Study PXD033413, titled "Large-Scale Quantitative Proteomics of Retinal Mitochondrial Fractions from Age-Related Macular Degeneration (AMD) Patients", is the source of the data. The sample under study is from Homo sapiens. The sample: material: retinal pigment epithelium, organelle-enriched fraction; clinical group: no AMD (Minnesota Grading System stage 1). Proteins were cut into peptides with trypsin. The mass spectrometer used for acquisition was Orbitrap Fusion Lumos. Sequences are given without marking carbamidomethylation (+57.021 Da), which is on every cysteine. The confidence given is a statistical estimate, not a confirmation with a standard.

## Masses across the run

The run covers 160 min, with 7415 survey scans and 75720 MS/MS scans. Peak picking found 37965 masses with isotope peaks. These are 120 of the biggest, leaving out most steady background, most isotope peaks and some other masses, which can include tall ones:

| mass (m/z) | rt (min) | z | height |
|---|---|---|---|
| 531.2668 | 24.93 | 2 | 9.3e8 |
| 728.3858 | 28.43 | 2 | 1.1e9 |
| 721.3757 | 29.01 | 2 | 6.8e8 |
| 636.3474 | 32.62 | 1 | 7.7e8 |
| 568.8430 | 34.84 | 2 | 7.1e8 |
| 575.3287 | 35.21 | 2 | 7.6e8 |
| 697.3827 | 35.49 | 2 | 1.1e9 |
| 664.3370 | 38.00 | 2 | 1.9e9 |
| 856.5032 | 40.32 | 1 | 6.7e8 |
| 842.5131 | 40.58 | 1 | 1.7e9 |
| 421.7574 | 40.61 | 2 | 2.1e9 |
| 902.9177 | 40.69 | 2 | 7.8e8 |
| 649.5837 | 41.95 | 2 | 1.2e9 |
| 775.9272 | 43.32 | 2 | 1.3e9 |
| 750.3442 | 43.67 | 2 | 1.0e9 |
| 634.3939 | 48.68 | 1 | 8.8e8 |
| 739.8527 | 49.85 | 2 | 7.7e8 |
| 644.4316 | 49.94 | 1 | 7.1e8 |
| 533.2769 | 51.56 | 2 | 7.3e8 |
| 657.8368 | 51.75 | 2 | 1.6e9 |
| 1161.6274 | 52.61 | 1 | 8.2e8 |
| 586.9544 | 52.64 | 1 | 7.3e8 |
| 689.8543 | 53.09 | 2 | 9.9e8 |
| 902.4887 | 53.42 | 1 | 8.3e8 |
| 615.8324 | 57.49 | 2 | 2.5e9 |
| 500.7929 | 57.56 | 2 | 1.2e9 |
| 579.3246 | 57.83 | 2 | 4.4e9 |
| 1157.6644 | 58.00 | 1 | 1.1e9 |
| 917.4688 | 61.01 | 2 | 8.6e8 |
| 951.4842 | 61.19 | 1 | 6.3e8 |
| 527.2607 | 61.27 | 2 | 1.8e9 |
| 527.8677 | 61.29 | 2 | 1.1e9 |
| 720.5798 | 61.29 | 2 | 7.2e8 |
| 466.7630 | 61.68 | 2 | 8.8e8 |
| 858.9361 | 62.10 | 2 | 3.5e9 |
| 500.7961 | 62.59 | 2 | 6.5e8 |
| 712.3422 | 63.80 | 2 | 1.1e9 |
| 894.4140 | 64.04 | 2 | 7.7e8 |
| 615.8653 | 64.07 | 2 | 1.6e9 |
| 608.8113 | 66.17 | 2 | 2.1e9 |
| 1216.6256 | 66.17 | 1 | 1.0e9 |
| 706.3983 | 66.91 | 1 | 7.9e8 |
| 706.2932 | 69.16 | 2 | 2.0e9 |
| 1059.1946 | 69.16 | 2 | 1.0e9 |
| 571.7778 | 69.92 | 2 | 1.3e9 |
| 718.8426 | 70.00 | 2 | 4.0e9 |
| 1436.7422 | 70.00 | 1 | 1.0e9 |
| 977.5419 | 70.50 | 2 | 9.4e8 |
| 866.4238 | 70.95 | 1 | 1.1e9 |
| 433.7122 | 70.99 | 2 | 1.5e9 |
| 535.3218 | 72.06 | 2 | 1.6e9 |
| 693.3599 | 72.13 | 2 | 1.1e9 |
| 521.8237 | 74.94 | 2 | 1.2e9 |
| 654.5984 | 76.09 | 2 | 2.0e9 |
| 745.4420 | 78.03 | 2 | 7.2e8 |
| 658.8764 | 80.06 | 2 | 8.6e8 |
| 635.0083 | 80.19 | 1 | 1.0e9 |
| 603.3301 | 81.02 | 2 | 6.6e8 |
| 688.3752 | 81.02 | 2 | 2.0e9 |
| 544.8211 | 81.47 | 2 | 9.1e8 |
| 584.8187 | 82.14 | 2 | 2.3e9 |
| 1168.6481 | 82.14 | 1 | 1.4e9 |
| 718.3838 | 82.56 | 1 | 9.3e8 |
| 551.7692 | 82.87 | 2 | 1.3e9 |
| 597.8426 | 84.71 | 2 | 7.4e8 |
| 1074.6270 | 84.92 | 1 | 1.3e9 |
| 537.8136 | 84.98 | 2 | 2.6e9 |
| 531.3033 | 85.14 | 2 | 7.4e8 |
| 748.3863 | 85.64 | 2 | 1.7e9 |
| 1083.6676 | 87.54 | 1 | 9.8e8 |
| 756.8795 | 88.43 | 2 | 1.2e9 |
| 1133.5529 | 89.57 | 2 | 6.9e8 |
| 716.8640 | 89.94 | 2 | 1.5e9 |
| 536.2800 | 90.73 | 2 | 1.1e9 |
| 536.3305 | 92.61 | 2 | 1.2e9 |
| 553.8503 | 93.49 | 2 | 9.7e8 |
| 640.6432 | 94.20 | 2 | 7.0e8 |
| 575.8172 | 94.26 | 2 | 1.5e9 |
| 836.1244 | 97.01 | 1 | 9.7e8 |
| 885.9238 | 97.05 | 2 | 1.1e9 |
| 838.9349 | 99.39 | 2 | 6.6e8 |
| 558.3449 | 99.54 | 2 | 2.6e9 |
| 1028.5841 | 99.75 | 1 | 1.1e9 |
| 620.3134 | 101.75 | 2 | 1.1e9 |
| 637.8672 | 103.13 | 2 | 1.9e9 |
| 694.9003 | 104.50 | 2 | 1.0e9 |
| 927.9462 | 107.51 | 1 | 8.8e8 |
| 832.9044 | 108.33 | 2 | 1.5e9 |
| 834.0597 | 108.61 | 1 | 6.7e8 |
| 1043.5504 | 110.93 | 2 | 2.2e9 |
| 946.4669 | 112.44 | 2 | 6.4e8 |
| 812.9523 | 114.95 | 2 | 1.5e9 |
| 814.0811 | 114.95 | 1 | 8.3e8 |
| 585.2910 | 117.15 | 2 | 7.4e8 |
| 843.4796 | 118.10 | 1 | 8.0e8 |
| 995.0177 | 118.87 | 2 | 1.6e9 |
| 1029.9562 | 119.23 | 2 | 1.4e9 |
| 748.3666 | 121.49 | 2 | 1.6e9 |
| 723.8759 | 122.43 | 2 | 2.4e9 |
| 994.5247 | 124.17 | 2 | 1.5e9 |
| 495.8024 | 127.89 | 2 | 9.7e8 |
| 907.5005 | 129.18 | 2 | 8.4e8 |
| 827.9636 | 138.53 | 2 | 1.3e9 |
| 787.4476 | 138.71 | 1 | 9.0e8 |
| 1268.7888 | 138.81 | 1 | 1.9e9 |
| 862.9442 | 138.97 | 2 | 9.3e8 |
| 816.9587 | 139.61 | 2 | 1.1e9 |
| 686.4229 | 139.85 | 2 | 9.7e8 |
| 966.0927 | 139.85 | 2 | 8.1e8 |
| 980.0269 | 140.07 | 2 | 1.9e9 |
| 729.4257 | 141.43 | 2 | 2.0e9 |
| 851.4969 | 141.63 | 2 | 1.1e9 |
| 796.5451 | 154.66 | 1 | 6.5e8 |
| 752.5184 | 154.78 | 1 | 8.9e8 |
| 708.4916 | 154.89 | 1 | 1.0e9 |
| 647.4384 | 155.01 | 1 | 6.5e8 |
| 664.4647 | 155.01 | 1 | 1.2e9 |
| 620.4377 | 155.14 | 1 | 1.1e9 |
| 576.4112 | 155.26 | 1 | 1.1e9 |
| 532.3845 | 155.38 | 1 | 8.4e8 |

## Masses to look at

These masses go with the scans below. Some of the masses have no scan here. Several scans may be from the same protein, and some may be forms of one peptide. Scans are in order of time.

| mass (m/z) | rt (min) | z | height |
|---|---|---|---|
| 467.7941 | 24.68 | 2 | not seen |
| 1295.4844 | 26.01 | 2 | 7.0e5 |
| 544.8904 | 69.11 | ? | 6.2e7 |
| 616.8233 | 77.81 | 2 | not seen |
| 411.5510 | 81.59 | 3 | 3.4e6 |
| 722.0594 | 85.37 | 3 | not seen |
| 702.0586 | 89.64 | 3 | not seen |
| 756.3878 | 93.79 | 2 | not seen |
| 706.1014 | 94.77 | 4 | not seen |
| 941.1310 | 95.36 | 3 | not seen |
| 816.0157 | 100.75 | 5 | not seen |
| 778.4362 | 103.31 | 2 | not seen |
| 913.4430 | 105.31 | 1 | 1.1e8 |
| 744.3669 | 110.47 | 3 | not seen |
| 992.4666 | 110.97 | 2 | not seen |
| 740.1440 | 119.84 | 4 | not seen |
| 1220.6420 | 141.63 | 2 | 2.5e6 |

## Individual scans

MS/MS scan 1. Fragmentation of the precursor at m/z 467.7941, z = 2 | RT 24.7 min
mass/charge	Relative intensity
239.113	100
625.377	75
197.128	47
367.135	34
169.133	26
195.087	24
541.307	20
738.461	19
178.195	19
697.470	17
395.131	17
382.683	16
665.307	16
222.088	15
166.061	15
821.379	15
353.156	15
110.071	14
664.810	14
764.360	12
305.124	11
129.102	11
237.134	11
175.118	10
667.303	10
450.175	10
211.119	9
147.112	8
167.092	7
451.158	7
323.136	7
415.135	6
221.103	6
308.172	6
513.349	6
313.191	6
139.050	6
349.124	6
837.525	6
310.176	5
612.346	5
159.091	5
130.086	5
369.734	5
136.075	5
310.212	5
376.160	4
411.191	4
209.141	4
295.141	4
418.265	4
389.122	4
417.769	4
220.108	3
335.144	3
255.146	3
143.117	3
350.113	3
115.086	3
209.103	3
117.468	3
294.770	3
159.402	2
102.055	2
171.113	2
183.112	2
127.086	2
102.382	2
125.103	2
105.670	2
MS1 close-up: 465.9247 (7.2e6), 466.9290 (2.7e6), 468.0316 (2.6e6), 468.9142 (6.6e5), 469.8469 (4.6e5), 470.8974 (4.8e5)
Peak annotations: 175.118 [y1], 625.377 [y5], 313.191 [y5 2+], 738.461 [y6], 369.734 [y6 2+], 837.525 [y7], 197.128 [b2], 310.212 [b3], 255.146 [y2-NH3], 169.133 [a2]
Possible peptides:
1. PVIPQKPR (prob. 90%)
Source protein: F-actin-uncapping protein LRRC16A (CARMIL1, Q5VZK9)

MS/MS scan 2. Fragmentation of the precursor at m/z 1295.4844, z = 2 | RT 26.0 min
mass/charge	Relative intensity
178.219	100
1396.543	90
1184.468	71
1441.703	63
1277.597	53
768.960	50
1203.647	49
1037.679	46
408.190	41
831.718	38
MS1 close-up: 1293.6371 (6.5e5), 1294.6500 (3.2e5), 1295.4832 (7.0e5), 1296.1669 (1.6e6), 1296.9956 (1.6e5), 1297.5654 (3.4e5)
Peak annotations: 408.190 [y3], 1184.468 [y11], 1396.543 [y13]
Possible peptides:
1. WKCDGEEECPDGSDESEATCTK (prob. 60%)
Source protein: Low-density lipoprotein receptor-related protein 8 (LRP8, Q14114), if the peptide is right

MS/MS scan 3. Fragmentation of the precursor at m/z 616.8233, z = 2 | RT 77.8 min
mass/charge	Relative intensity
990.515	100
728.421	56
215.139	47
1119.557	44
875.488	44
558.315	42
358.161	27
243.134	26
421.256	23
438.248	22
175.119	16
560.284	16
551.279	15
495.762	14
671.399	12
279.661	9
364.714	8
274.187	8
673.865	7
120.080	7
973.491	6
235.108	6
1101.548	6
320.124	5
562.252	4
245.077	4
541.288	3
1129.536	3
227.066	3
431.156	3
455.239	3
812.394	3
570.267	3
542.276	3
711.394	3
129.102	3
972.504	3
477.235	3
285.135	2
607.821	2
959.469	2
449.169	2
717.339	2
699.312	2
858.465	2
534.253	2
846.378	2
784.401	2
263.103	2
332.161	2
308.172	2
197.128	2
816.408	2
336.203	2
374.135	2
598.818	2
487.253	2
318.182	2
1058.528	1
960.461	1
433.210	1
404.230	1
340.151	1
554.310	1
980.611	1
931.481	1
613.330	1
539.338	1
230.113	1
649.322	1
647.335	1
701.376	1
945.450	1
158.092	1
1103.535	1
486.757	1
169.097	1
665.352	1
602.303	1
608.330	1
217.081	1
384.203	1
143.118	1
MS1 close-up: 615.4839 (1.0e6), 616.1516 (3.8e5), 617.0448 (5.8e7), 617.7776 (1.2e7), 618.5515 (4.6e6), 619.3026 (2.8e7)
Peak annotations: 175.119 [y1], 274.187 [y2], 421.256 [y3], 558.315 [y4], 671.399 [y5], 336.203 [y5 2+], 728.421 [y6], 364.714 [y6 2+], 875.488 [y7], 438.248 [y7 2+], 990.515 [y8], 495.762 [y8 2+], 1119.557 [y9], 560.284 [y9 2+], 243.134 [b2], 358.161 [b3], 562.252 [b5], 812.394 [b7], 959.469 [b8], 1058.528 [b9], 158.092 [y1-NH3], 404.230 [y3-NH3], 541.288 [y4-NH3], 711.394 [y6-NH3], 858.465 [y7-NH3], 972.504 [y8-H2O], 973.491 [y8-NH3], 486.757 [y8-H2O 2+], 487.253 [y8-NH3 2+], 1101.548 [y9-H2O], 551.279 [y9-H2O 2+], 340.151 [b3-H2O], 215.139 [a2], 534.253 [a5], 784.401 [a7], 607.821 [precursor-H2O 2+], 217.081 [internal-ED-CO], 227.066 [internal-ED-H2O], 235.108 [internal-DF-CO], 245.077 [internal-ED], 263.103 [internal-DF], 285.135 [internal-HF], 308.172 [internal-GLH], 318.182 [internal-FGL], 320.124 [internal-DFG], 384.203 [internal-HFV], 433.210 [internal-DFGL], 449.169 [internal-EDFG], 455.239 [internal-FGLH], 120.080 [Imm-F]
Possible peptides:
1. IEDFGLHFVR (prob. 99%)
Source protein: Inositol polyphosphate 5-phosphatase K (INPP5K, Q9BT40)

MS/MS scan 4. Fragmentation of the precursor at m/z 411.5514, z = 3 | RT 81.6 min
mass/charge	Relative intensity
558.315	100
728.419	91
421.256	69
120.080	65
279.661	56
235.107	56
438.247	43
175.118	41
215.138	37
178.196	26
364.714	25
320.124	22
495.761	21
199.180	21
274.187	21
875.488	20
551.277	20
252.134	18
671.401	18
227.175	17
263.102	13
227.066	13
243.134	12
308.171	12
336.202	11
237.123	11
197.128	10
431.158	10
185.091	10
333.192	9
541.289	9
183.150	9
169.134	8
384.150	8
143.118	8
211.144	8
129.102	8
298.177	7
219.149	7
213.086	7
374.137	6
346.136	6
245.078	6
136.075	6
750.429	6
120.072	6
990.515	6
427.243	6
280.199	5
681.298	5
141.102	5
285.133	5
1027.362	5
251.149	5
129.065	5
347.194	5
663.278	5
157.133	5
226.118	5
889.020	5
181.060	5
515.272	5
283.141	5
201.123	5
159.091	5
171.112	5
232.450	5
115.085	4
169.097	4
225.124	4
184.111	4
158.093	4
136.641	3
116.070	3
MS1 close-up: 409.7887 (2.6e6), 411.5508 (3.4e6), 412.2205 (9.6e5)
The same neutral mass as scan 3, in a different charge state, but 4 min later. The peaks in common include scan 3's y5, y5 2+, y6, y6 2+, y7, y7 2+, y8 and y8 2+.
Peak annotations: 175.118 [y1], 274.187 [y2], 421.256 [y3], 558.315 [y4], 279.661 [y4 2+], 671.401 [y5], 336.202 [y5 2+], 728.419 [y6], 364.714 [y6 2+], 875.488 [y7], 438.247 [y7 2+], 990.515 [y8], 495.761 [y8 2+], 243.134 [b2], 158.093 [y1-NH3], 541.289 [y4-NH3], 551.277 [y9-H2O 2+], 225.124 [b2-H2O], 215.138 [a2], 143.118 [internal-GL-CO], 171.112 [internal-GL], 227.066 [internal-ED-H2O], 235.107 [internal-DF-CO], 245.078 [internal-ED], 251.149 [internal-LH], 263.102 [internal-DF], 285.133 [internal-HF], 308.171 [internal-GLH], 320.124 [internal-DFG], 120.080 [Imm-F]
Possible peptides:
1. IEDFGLHFVR (prob. 99%)
Source protein: Inositol polyphosphate 5-phosphatase K (INPP5K, Q9BT40)

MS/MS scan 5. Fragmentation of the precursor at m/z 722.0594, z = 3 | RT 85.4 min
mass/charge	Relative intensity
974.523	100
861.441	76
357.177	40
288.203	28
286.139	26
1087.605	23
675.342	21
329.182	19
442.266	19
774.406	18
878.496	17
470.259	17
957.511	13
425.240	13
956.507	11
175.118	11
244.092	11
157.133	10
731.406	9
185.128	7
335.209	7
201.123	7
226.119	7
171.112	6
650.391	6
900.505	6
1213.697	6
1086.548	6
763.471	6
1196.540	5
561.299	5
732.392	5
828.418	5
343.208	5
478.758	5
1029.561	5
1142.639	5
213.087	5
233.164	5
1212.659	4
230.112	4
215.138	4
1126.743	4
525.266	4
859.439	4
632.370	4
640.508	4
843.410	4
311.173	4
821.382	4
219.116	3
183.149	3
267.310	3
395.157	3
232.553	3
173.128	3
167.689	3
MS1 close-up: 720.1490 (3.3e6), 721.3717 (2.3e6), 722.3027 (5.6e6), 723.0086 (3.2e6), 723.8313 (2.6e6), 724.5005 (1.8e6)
Peak annotations: -
Possible peptides: unknown
Part of the spectrum fits: LGDAILSVNGTDLR, 2+, precursor 722.39. Ions: 171.112 [b2], 175.118 [y1], 286.139 [b3], 288.203 [y2], 357.177 [b4], 470.259 [b5], 561.299 [y5], 675.342 [y6], 774.406 [y7], 861.441 [y8], 974.523 [y9], 1087.605 [y10]

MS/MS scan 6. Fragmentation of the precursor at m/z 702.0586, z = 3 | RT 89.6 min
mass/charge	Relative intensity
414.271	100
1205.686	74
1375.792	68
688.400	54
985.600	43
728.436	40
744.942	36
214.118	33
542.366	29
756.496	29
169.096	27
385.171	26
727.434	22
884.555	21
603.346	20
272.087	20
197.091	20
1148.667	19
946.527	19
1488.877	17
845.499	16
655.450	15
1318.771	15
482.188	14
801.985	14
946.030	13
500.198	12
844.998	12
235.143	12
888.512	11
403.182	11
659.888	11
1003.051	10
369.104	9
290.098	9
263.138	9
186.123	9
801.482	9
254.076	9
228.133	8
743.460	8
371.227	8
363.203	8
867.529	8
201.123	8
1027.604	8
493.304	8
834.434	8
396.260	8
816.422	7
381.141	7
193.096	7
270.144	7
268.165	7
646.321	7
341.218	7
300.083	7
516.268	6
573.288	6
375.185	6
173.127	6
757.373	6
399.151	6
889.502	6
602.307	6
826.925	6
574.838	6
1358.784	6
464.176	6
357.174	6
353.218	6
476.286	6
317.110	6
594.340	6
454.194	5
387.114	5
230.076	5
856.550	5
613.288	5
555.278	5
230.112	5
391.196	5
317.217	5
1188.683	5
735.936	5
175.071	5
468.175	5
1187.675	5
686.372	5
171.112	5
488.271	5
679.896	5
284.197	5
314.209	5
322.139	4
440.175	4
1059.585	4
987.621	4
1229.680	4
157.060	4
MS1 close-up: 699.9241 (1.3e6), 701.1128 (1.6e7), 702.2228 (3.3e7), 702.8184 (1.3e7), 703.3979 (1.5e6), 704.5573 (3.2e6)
Peak annotations: 946.527 [y7], 1059.585 [y8], 1003.051 [y16 2+], 341.218 [b3]
Possible peptides:
1. VLQEPLLHDIRKSVDWR (prob. 65%)
Source protein: Putative inactive cathepsin L-like protein CTSL3P (CTSL3P, Q5NE16), if the peptide is right

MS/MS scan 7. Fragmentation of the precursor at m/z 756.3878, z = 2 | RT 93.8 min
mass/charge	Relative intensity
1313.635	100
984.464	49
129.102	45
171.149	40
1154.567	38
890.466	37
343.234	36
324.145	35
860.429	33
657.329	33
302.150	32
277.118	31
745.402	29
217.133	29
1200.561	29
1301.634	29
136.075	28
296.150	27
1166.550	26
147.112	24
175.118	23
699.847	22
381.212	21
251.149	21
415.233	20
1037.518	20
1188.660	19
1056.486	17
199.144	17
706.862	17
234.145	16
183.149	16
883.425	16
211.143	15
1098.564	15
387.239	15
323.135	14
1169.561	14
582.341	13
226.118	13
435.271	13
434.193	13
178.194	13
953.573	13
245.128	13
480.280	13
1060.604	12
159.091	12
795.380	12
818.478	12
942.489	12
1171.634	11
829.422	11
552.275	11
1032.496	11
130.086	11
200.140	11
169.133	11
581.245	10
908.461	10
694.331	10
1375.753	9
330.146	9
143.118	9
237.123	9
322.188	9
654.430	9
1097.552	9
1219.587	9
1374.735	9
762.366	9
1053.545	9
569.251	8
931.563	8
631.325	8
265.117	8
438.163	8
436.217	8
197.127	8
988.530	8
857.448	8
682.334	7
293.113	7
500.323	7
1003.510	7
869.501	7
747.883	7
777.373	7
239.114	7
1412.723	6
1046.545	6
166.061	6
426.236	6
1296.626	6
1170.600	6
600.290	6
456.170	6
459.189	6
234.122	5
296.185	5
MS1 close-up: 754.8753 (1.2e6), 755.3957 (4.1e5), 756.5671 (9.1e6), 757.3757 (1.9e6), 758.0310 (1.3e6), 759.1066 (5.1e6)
Peak annotations: -
Possible peptides: unidentified
Part of the spectrum fits: HWQEITFNLPVK, 2+, precursor 756.40. Ions: 147.112 [y1], 324.145 [b2], 343.234 [y3], 581.245 [b4], 694.331 [b5], 795.380 [b6], 818.478 [y7], 931.563 [y8], 1056.486 [b8], 1060.604 [y9], 1188.660 [y10], 1374.735 [y11]

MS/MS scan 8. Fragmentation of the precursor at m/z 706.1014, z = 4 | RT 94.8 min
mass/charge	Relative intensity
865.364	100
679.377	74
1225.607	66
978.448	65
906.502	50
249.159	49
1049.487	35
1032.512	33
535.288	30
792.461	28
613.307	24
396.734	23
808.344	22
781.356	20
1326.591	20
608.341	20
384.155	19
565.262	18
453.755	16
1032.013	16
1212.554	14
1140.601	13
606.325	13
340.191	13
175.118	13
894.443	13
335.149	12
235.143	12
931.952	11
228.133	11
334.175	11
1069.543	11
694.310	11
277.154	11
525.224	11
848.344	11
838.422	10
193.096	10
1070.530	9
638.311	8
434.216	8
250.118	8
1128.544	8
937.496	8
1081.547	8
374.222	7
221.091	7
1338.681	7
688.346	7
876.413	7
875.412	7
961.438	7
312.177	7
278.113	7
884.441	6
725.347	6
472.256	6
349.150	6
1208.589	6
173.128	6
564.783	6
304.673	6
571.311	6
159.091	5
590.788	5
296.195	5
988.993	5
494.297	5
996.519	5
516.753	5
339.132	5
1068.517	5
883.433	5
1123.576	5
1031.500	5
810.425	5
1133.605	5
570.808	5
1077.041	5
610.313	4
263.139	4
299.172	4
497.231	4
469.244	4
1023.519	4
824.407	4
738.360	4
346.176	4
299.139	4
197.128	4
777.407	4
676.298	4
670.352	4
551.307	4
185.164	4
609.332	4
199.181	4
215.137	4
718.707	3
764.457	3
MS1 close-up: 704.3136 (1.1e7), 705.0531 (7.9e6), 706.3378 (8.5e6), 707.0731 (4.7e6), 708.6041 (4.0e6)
Peak annotations: 175.118 [y1], 781.356 [y6], 894.443 [y7], 1031.500 [y8], 1128.544 [y9], 564.783 [y9 2+], 1225.607 [y10], 613.307 [y10 2+], 1338.681 [y11], 875.412 [y14 2+], 931.952 [y15 2+], 1032.013 [y17 2+], 688.346 [y17 3+], 1081.547 [y18 2+], 277.154 [b2], 334.175 [b3], 1208.589 [y10-NH3], 838.422 [b14-H2O 2+], 249.159 [a2], 384.155 [internal-YGY], 525.224 [internal-INCH], 1032.512 [y17 2+ isotope]
Possible peptides:
1. LYGYYVSIINCHLPPHISNNYQR (prob. 99%)
Source protein: Inositol polyphosphate 5-phosphatase K (INPP5K, Q9BT40)

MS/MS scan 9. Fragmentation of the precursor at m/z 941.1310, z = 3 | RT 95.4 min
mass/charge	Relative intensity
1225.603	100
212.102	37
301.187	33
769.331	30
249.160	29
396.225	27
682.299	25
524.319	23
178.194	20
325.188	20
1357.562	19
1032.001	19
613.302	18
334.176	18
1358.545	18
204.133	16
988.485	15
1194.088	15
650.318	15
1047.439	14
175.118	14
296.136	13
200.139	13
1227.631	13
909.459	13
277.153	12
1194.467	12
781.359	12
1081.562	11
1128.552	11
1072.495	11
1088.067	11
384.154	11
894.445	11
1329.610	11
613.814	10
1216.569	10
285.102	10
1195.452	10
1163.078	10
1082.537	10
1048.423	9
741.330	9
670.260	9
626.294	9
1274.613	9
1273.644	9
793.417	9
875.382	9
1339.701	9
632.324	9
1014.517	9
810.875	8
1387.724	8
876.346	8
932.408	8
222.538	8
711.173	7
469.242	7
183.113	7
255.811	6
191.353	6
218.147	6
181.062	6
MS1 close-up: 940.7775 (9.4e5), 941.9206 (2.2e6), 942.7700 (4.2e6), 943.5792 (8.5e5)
The same neutral mass as scan 8, at another charge. Recurring here: scan 8's b3, y1, y6, y7, y9, y10, y10 2+ and y17 2+.
Peak annotations: 175.118 [y1], 781.359 [y6], 894.445 [y7], 1128.552 [y9], 1225.603 [y10], 613.302 [y10 2+], 988.485 [y16 2+], 1032.001 [y17 2+], 1163.078 [y19 2+], 277.153 [b2], 334.176 [b3], 1329.610 [b11-NH3], 249.160 [a2], 384.154 [internal-YGY]
Possible peptides:
1. LYGYYVSIINCHLPPHISNNYQR (prob. 99%)
Source protein: Inositol polyphosphate 5-phosphatase K (INPP5K, Q9BT40)

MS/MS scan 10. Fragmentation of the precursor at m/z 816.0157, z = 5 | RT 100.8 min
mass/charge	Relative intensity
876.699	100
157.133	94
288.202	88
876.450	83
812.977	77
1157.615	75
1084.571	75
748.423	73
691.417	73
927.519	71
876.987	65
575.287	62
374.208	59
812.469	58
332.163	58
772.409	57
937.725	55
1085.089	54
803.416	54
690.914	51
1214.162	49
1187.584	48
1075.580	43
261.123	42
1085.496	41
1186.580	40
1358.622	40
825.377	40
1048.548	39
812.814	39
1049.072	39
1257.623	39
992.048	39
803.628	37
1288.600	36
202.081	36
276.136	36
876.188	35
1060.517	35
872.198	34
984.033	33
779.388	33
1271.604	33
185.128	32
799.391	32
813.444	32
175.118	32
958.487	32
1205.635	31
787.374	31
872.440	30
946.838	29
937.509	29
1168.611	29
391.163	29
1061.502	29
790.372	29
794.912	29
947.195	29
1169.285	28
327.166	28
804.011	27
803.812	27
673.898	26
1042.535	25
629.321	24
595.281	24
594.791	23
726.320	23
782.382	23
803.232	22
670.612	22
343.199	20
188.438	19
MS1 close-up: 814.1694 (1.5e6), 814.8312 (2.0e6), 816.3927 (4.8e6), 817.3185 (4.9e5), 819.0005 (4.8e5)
Peak annotations: 175.118 [y1], 288.202 [y2], 690.914 [y11 2+], 748.423 [y12 2+], 812.469 [y13 2+], 876.987 [y14 2+], 927.519 [y15 2+], 1157.615 [y19 2+], 1214.162 [y20 2+], 185.128 [b2], 332.163 [b3], 575.287 [b5], 787.374 [b7], 825.377 [b14 2+], 1075.580 [y18-NH3 2+], 1205.635 [y20-NH3 2+], 157.133 [a2], 391.163 [internal-M[Oxidation]KD], 691.417 [y11 2+ isotope], 812.977 [y13 2+ isotope]
Possible peptides:
1. AIM[Oxidation]KDPDDHTVCHLLFANQTEKDILLRPELEELR (prob. 90%)
Source protein: NADH-cytochrome b5 reductase 3 (CYB5R3, P00387)

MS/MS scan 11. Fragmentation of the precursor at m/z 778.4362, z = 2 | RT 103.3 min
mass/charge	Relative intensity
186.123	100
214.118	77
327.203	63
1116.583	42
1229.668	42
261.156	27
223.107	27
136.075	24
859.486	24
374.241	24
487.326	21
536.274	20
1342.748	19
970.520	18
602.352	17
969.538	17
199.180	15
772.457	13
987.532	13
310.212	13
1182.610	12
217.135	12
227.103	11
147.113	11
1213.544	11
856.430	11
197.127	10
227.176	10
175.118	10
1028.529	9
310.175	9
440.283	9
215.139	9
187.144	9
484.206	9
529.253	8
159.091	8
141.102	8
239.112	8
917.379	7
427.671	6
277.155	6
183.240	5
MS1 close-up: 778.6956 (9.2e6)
Peak annotations: 147.113 [y1], 261.156 [y2], 374.241 [y3], 487.326 [y4], 602.352 [y5], 772.457 [y7], 859.486 [y8], 987.532 [y9], 1116.583 [y10], 1229.668 [y11], 1342.748 [y12], 214.118 [b2], 327.203 [b3], 440.283 [b4], 969.538 [y9-H2O], 970.520 [y9-NH3], 310.175 [b3-NH3], 186.123 [a2], 199.180 [internal-LL-CO], 227.176 [internal-LL]
Possible peptides:
1. NVLLEQSGIDILNK (prob. 99%)
Source protein: F-actin-uncapping protein LRRC16A (CARMIL1, Q5VZK9)

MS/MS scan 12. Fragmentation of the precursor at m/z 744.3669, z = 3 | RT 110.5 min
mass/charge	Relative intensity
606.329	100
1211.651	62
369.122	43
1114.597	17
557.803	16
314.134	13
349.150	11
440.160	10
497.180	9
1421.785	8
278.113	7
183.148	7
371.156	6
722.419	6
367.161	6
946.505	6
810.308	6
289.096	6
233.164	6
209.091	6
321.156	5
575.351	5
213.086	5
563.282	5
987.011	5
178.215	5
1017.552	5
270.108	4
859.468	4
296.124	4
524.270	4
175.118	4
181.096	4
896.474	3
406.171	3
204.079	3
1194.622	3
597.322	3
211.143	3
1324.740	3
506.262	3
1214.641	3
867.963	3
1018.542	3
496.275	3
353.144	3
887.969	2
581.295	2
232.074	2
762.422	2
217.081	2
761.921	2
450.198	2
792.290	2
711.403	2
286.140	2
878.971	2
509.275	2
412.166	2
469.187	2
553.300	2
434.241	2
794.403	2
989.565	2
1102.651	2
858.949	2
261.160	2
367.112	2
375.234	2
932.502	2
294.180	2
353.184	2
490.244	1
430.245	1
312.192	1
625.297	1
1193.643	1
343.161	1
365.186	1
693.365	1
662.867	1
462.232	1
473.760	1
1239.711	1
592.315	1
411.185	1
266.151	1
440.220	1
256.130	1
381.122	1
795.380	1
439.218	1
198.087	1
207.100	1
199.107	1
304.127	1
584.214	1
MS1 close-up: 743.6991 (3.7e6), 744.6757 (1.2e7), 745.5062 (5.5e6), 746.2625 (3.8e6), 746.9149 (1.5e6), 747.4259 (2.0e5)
Peak annotations: 175.118 [y1], 375.234 [y3], 575.351 [y5], 722.419 [y6], 859.468 [y7], 430.245 [y7 2+], 946.505 [y8], 473.760 [y8 2+], 1017.552 [y9], 509.275 [y9 2+], 1114.597 [y10], 557.803 [y10 2+], 1211.651 [y11], 606.329 [y11 2+], 1324.740 [y12], 662.867 [y12 2+], 1421.785 [y13], 711.403 [y13 2+], 761.921 [y14 2+], 867.963 [y16 2+], 896.474 [y17 2+], 209.091 [b2], 369.122 [b3], 440.160 [b4], 497.180 [b5], 810.308 [b8], 1193.643 [y11-H2O], 1194.622 [y11-NH3], 597.322 [y11-H2O 2+], 858.949 [y16-H2O 2+], 887.969 [y17-NH3 2+], 792.290 [b8-H2O], 181.096 [a2], 412.166 [a4], 469.187 [a5], 183.148 [internal-PI-CO], 199.107 [internal-TP], 204.079 [internal-CA-CO], 211.143 [internal-PI], 213.086 [internal-PD], 217.081 [internal-DT], 232.074 [internal-CA], 256.130 [internal-PAS], 266.151 [internal-PPA], 270.108 [internal-GPD], 289.096 [internal-CAG], 294.180 [internal-TPI-H2O], 296.124 [internal-PDT-H2O], 312.192 [internal-TPI], 314.134 [internal-PDT], 353.184 [internal-PPAS], 371.156 [internal-GPDT], 411.185 [internal-PDTP], 490.244 [internal-PPASH], 524.270 [internal-PDTPI], 762.422 [y14 2+ isotope]
Possible peptides:
1. [Gln->pyro-Glu]-QPCAGPDTPIPPASHFSLSLR (prob. 99%)
Source protein: Inositol polyphosphate 5-phosphatase K (INPP5K, Q9BT40)

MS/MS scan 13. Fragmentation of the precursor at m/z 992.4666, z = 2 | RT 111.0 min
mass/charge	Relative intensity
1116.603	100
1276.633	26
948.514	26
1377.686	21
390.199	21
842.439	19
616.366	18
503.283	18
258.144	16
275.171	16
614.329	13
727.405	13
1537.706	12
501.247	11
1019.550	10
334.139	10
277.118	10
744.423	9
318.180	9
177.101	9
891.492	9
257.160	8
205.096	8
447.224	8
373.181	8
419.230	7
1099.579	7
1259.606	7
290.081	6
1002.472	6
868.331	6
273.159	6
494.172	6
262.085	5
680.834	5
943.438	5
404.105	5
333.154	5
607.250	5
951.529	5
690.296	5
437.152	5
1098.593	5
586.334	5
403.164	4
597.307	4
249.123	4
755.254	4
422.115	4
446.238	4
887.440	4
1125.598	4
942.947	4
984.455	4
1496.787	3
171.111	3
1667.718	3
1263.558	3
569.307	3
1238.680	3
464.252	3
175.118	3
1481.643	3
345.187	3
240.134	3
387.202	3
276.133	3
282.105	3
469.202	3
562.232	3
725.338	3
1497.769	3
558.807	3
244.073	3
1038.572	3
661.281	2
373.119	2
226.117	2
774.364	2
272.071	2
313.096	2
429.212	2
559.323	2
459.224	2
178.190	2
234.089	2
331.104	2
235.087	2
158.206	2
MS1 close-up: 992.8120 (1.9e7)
Peak annotations: 275.171 [y2], 390.199 [y3], 503.283 [y4], 616.366 [y5], 744.423 [y6], 891.492 [y7], 948.514 [y8], 1019.550 [y9], 1116.603 [y10], 558.807 [y10 2+], 1276.633 [y11], 1377.686 [y12], 1537.706 [y13], 171.111 [b2], 318.180 [b3], 447.224 [b4], 607.250 [b5], 868.331 [b7], 1481.643 [b13], 257.160 [y2-H2O], 258.144 [y2-NH3], 727.405 [y6-NH3], 1098.593 [y10-H2O], 1099.579 [y10-NH3], 1259.606 [y11-NH3], 680.834 [y12-NH3 2+], 429.212 [b4-H2O], 690.296 [b6-H2O], 419.230 [a4], 177.101 [internal-GF-CO], 205.096 [internal-GF], 226.117 [internal-PAG], 234.089 [internal-CT-CO], 244.073 [internal-CT-H2O], 249.123 [internal-FE-CO], 262.085 [internal-CT], 272.071 [internal-EC-H2O], 276.133 [internal-FQ], 277.118 [internal-FE], 290.081 [internal-EC], 333.154 [internal-GFQ], 334.139 [internal-GFE], 404.105 [internal-CTC-H2O], 422.115 [internal-CTC], 446.238 [internal-GFQL], 494.172 [internal-GFEC], 501.247 [internal-PAGFQ], 614.329 [internal-PAGFQL]
Possible peptides:
1. IGFECTCPAGFQLLDQK (prob. 99%)
Source protein: Low-density lipoprotein receptor-related protein 8 (LRP8, Q14114)

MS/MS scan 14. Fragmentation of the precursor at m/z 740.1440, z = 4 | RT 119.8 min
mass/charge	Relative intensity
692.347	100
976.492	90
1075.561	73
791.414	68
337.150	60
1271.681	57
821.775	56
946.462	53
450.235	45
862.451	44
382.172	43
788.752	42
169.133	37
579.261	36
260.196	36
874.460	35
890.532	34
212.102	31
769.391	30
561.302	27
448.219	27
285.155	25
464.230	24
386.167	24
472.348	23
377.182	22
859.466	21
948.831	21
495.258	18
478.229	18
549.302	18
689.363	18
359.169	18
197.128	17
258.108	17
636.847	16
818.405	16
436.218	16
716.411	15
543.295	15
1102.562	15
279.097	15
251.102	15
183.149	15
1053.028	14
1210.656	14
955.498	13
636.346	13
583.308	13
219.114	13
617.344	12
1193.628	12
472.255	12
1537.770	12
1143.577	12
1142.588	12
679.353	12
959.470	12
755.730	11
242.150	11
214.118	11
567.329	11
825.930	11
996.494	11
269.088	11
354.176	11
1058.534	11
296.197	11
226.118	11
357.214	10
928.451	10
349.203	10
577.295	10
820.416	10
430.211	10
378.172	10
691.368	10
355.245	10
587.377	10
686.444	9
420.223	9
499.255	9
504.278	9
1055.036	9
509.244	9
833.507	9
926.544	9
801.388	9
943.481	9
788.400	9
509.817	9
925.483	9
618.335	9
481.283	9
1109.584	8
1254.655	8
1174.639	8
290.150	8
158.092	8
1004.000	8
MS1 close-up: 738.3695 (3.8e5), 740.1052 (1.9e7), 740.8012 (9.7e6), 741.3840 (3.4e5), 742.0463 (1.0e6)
Peak annotations: 260.196 [y2], 472.348 [y4], 587.377 [y5], 686.444 [y6], 833.507 [y7], 890.532 [y8], 509.817 [y9 2+], 567.329 [y10 2+], 1537.770 [y14], 769.391 [y14 2+], 825.930 [y15 2+], 874.460 [y16 2+], 583.308 [y16 3+], 1055.036 [y19 2+], 755.730 [y20 3+], 788.752 [y21 3+], 821.775 [y22 3+], 859.466 [y23 3+], 948.831 [y26 3+], 382.172 [b4], 495.258 [b5], 1210.656 [b11], 478.229 [b5-NH3], 577.295 [b6-NH3], 1193.628 [b11-NH3], 354.176 [a4], 269.088 [internal-D[Dehydrated]GN], 285.155 [internal-GNL], 355.245 [internal-VVR], 448.219 [internal-DKGF]
Possible peptides:
1. ID[Dehydrated]GNLVVRPYTPISSDDDKGFVDLVIK (prob. 85%)
Source protein: NADH-cytochrome b5 reductase 3 (CYB5R3, P00387)

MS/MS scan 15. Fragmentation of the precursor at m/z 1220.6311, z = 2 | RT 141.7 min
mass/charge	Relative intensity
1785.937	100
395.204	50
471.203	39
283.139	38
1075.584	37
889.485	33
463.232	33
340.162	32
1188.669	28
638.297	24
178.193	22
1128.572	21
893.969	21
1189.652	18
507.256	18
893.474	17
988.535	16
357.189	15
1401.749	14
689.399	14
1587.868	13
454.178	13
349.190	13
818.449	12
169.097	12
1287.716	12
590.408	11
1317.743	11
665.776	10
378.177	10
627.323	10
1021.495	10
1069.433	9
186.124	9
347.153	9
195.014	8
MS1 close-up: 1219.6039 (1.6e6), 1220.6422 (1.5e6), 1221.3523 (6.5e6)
Peak annotations: 349.190 [y3], 463.232 [y4], 689.399 [y6], 818.449 [y7], 889.485 [y8], 988.535 [y9], 1075.584 [y10], 1188.669 [y11], 1287.716 [y12], 1587.868 [y15], 1785.937 [y17], 893.474 [y17 2+], 1128.572 [y22 2+], 507.256 [b6-NH3], 638.297 [b7-NH3], 1021.495 [b11-H2O], 169.097 [internal-AP], 283.139 [internal-PAN], 340.162 [internal-PANG], 471.203 [internal-PANGM], 893.969 [y17 2+ isotope]
Possible peptides:
1. LAPANGMPTGENVISVAELINAMK (prob. 99%)
Source protein: Mitochondrial proton/calcium exchanger protein (LETM1, O95202)

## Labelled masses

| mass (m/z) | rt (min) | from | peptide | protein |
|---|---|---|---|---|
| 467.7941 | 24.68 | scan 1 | PVIPQKPR | CARMIL1 |
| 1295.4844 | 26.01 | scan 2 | WKCDGEEECPDGSDESEATCTK (uncertain) | LRP8, if the peptide is right |
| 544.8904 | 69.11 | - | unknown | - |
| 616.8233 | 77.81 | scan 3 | IEDFGLHFVR | INPP5K |
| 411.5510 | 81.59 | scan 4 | IEDFGLHFVR | INPP5K |
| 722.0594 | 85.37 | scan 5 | unknown | - |
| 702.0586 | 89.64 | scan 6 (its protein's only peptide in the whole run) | VLQEPLLHDIRKSVDWR (uncertain) | CTSL3P, if the peptide is right (rests on one peptide) |
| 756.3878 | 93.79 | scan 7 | unknown | - |
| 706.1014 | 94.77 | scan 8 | LYGYYVSIINCHLPPHISNNYQR | INPP5K |
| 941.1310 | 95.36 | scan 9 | LYGYYVSIINCHLPPHISNNYQR | INPP5K |
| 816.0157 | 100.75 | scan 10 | AIM[Oxidation]KDPDDHTVCHLLFANQTEKDILLRPELEELR | CYB5R3 |
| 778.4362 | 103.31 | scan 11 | NVLLEQSGIDILNK | CARMIL1 |
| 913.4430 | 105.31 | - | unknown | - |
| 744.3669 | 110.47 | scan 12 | [Gln->pyro-Glu]-QPCAGPDTPIPPASHFSLSLR | INPP5K |
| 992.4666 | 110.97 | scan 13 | IGFECTCPAGFQLLDQK | LRP8 |
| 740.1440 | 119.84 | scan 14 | ID[Dehydrated]GNLVVRPYTPISSDDDKGFVDLVIK | CYB5R3 |
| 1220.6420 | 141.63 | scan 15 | LAPANGMPTGENVISVAELINAMK | LETM1 |

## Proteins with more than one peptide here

- Scans 1 and 11: 2 peptides of F-actin-uncapping protein LRRC16A (CARMIL1, Q5VZK9). These scans cover residues 820-833 and 1270-1277 of its 1371 residues.
- Scans 3, 4, 8, 9 and 12: 3 peptides of Inositol polyphosphate 5-phosphatase K (INPP5K, Q9BT40). These scans cover residues 138-160, 197-206 and 278-298 of its 448 residues.
- Scans 10 and 14: 2 peptides of NADH-cytochrome b5 reductase 3 (CYB5R3, P00387). These scans cover residues 85-111 and 193-226 of its 301 residues.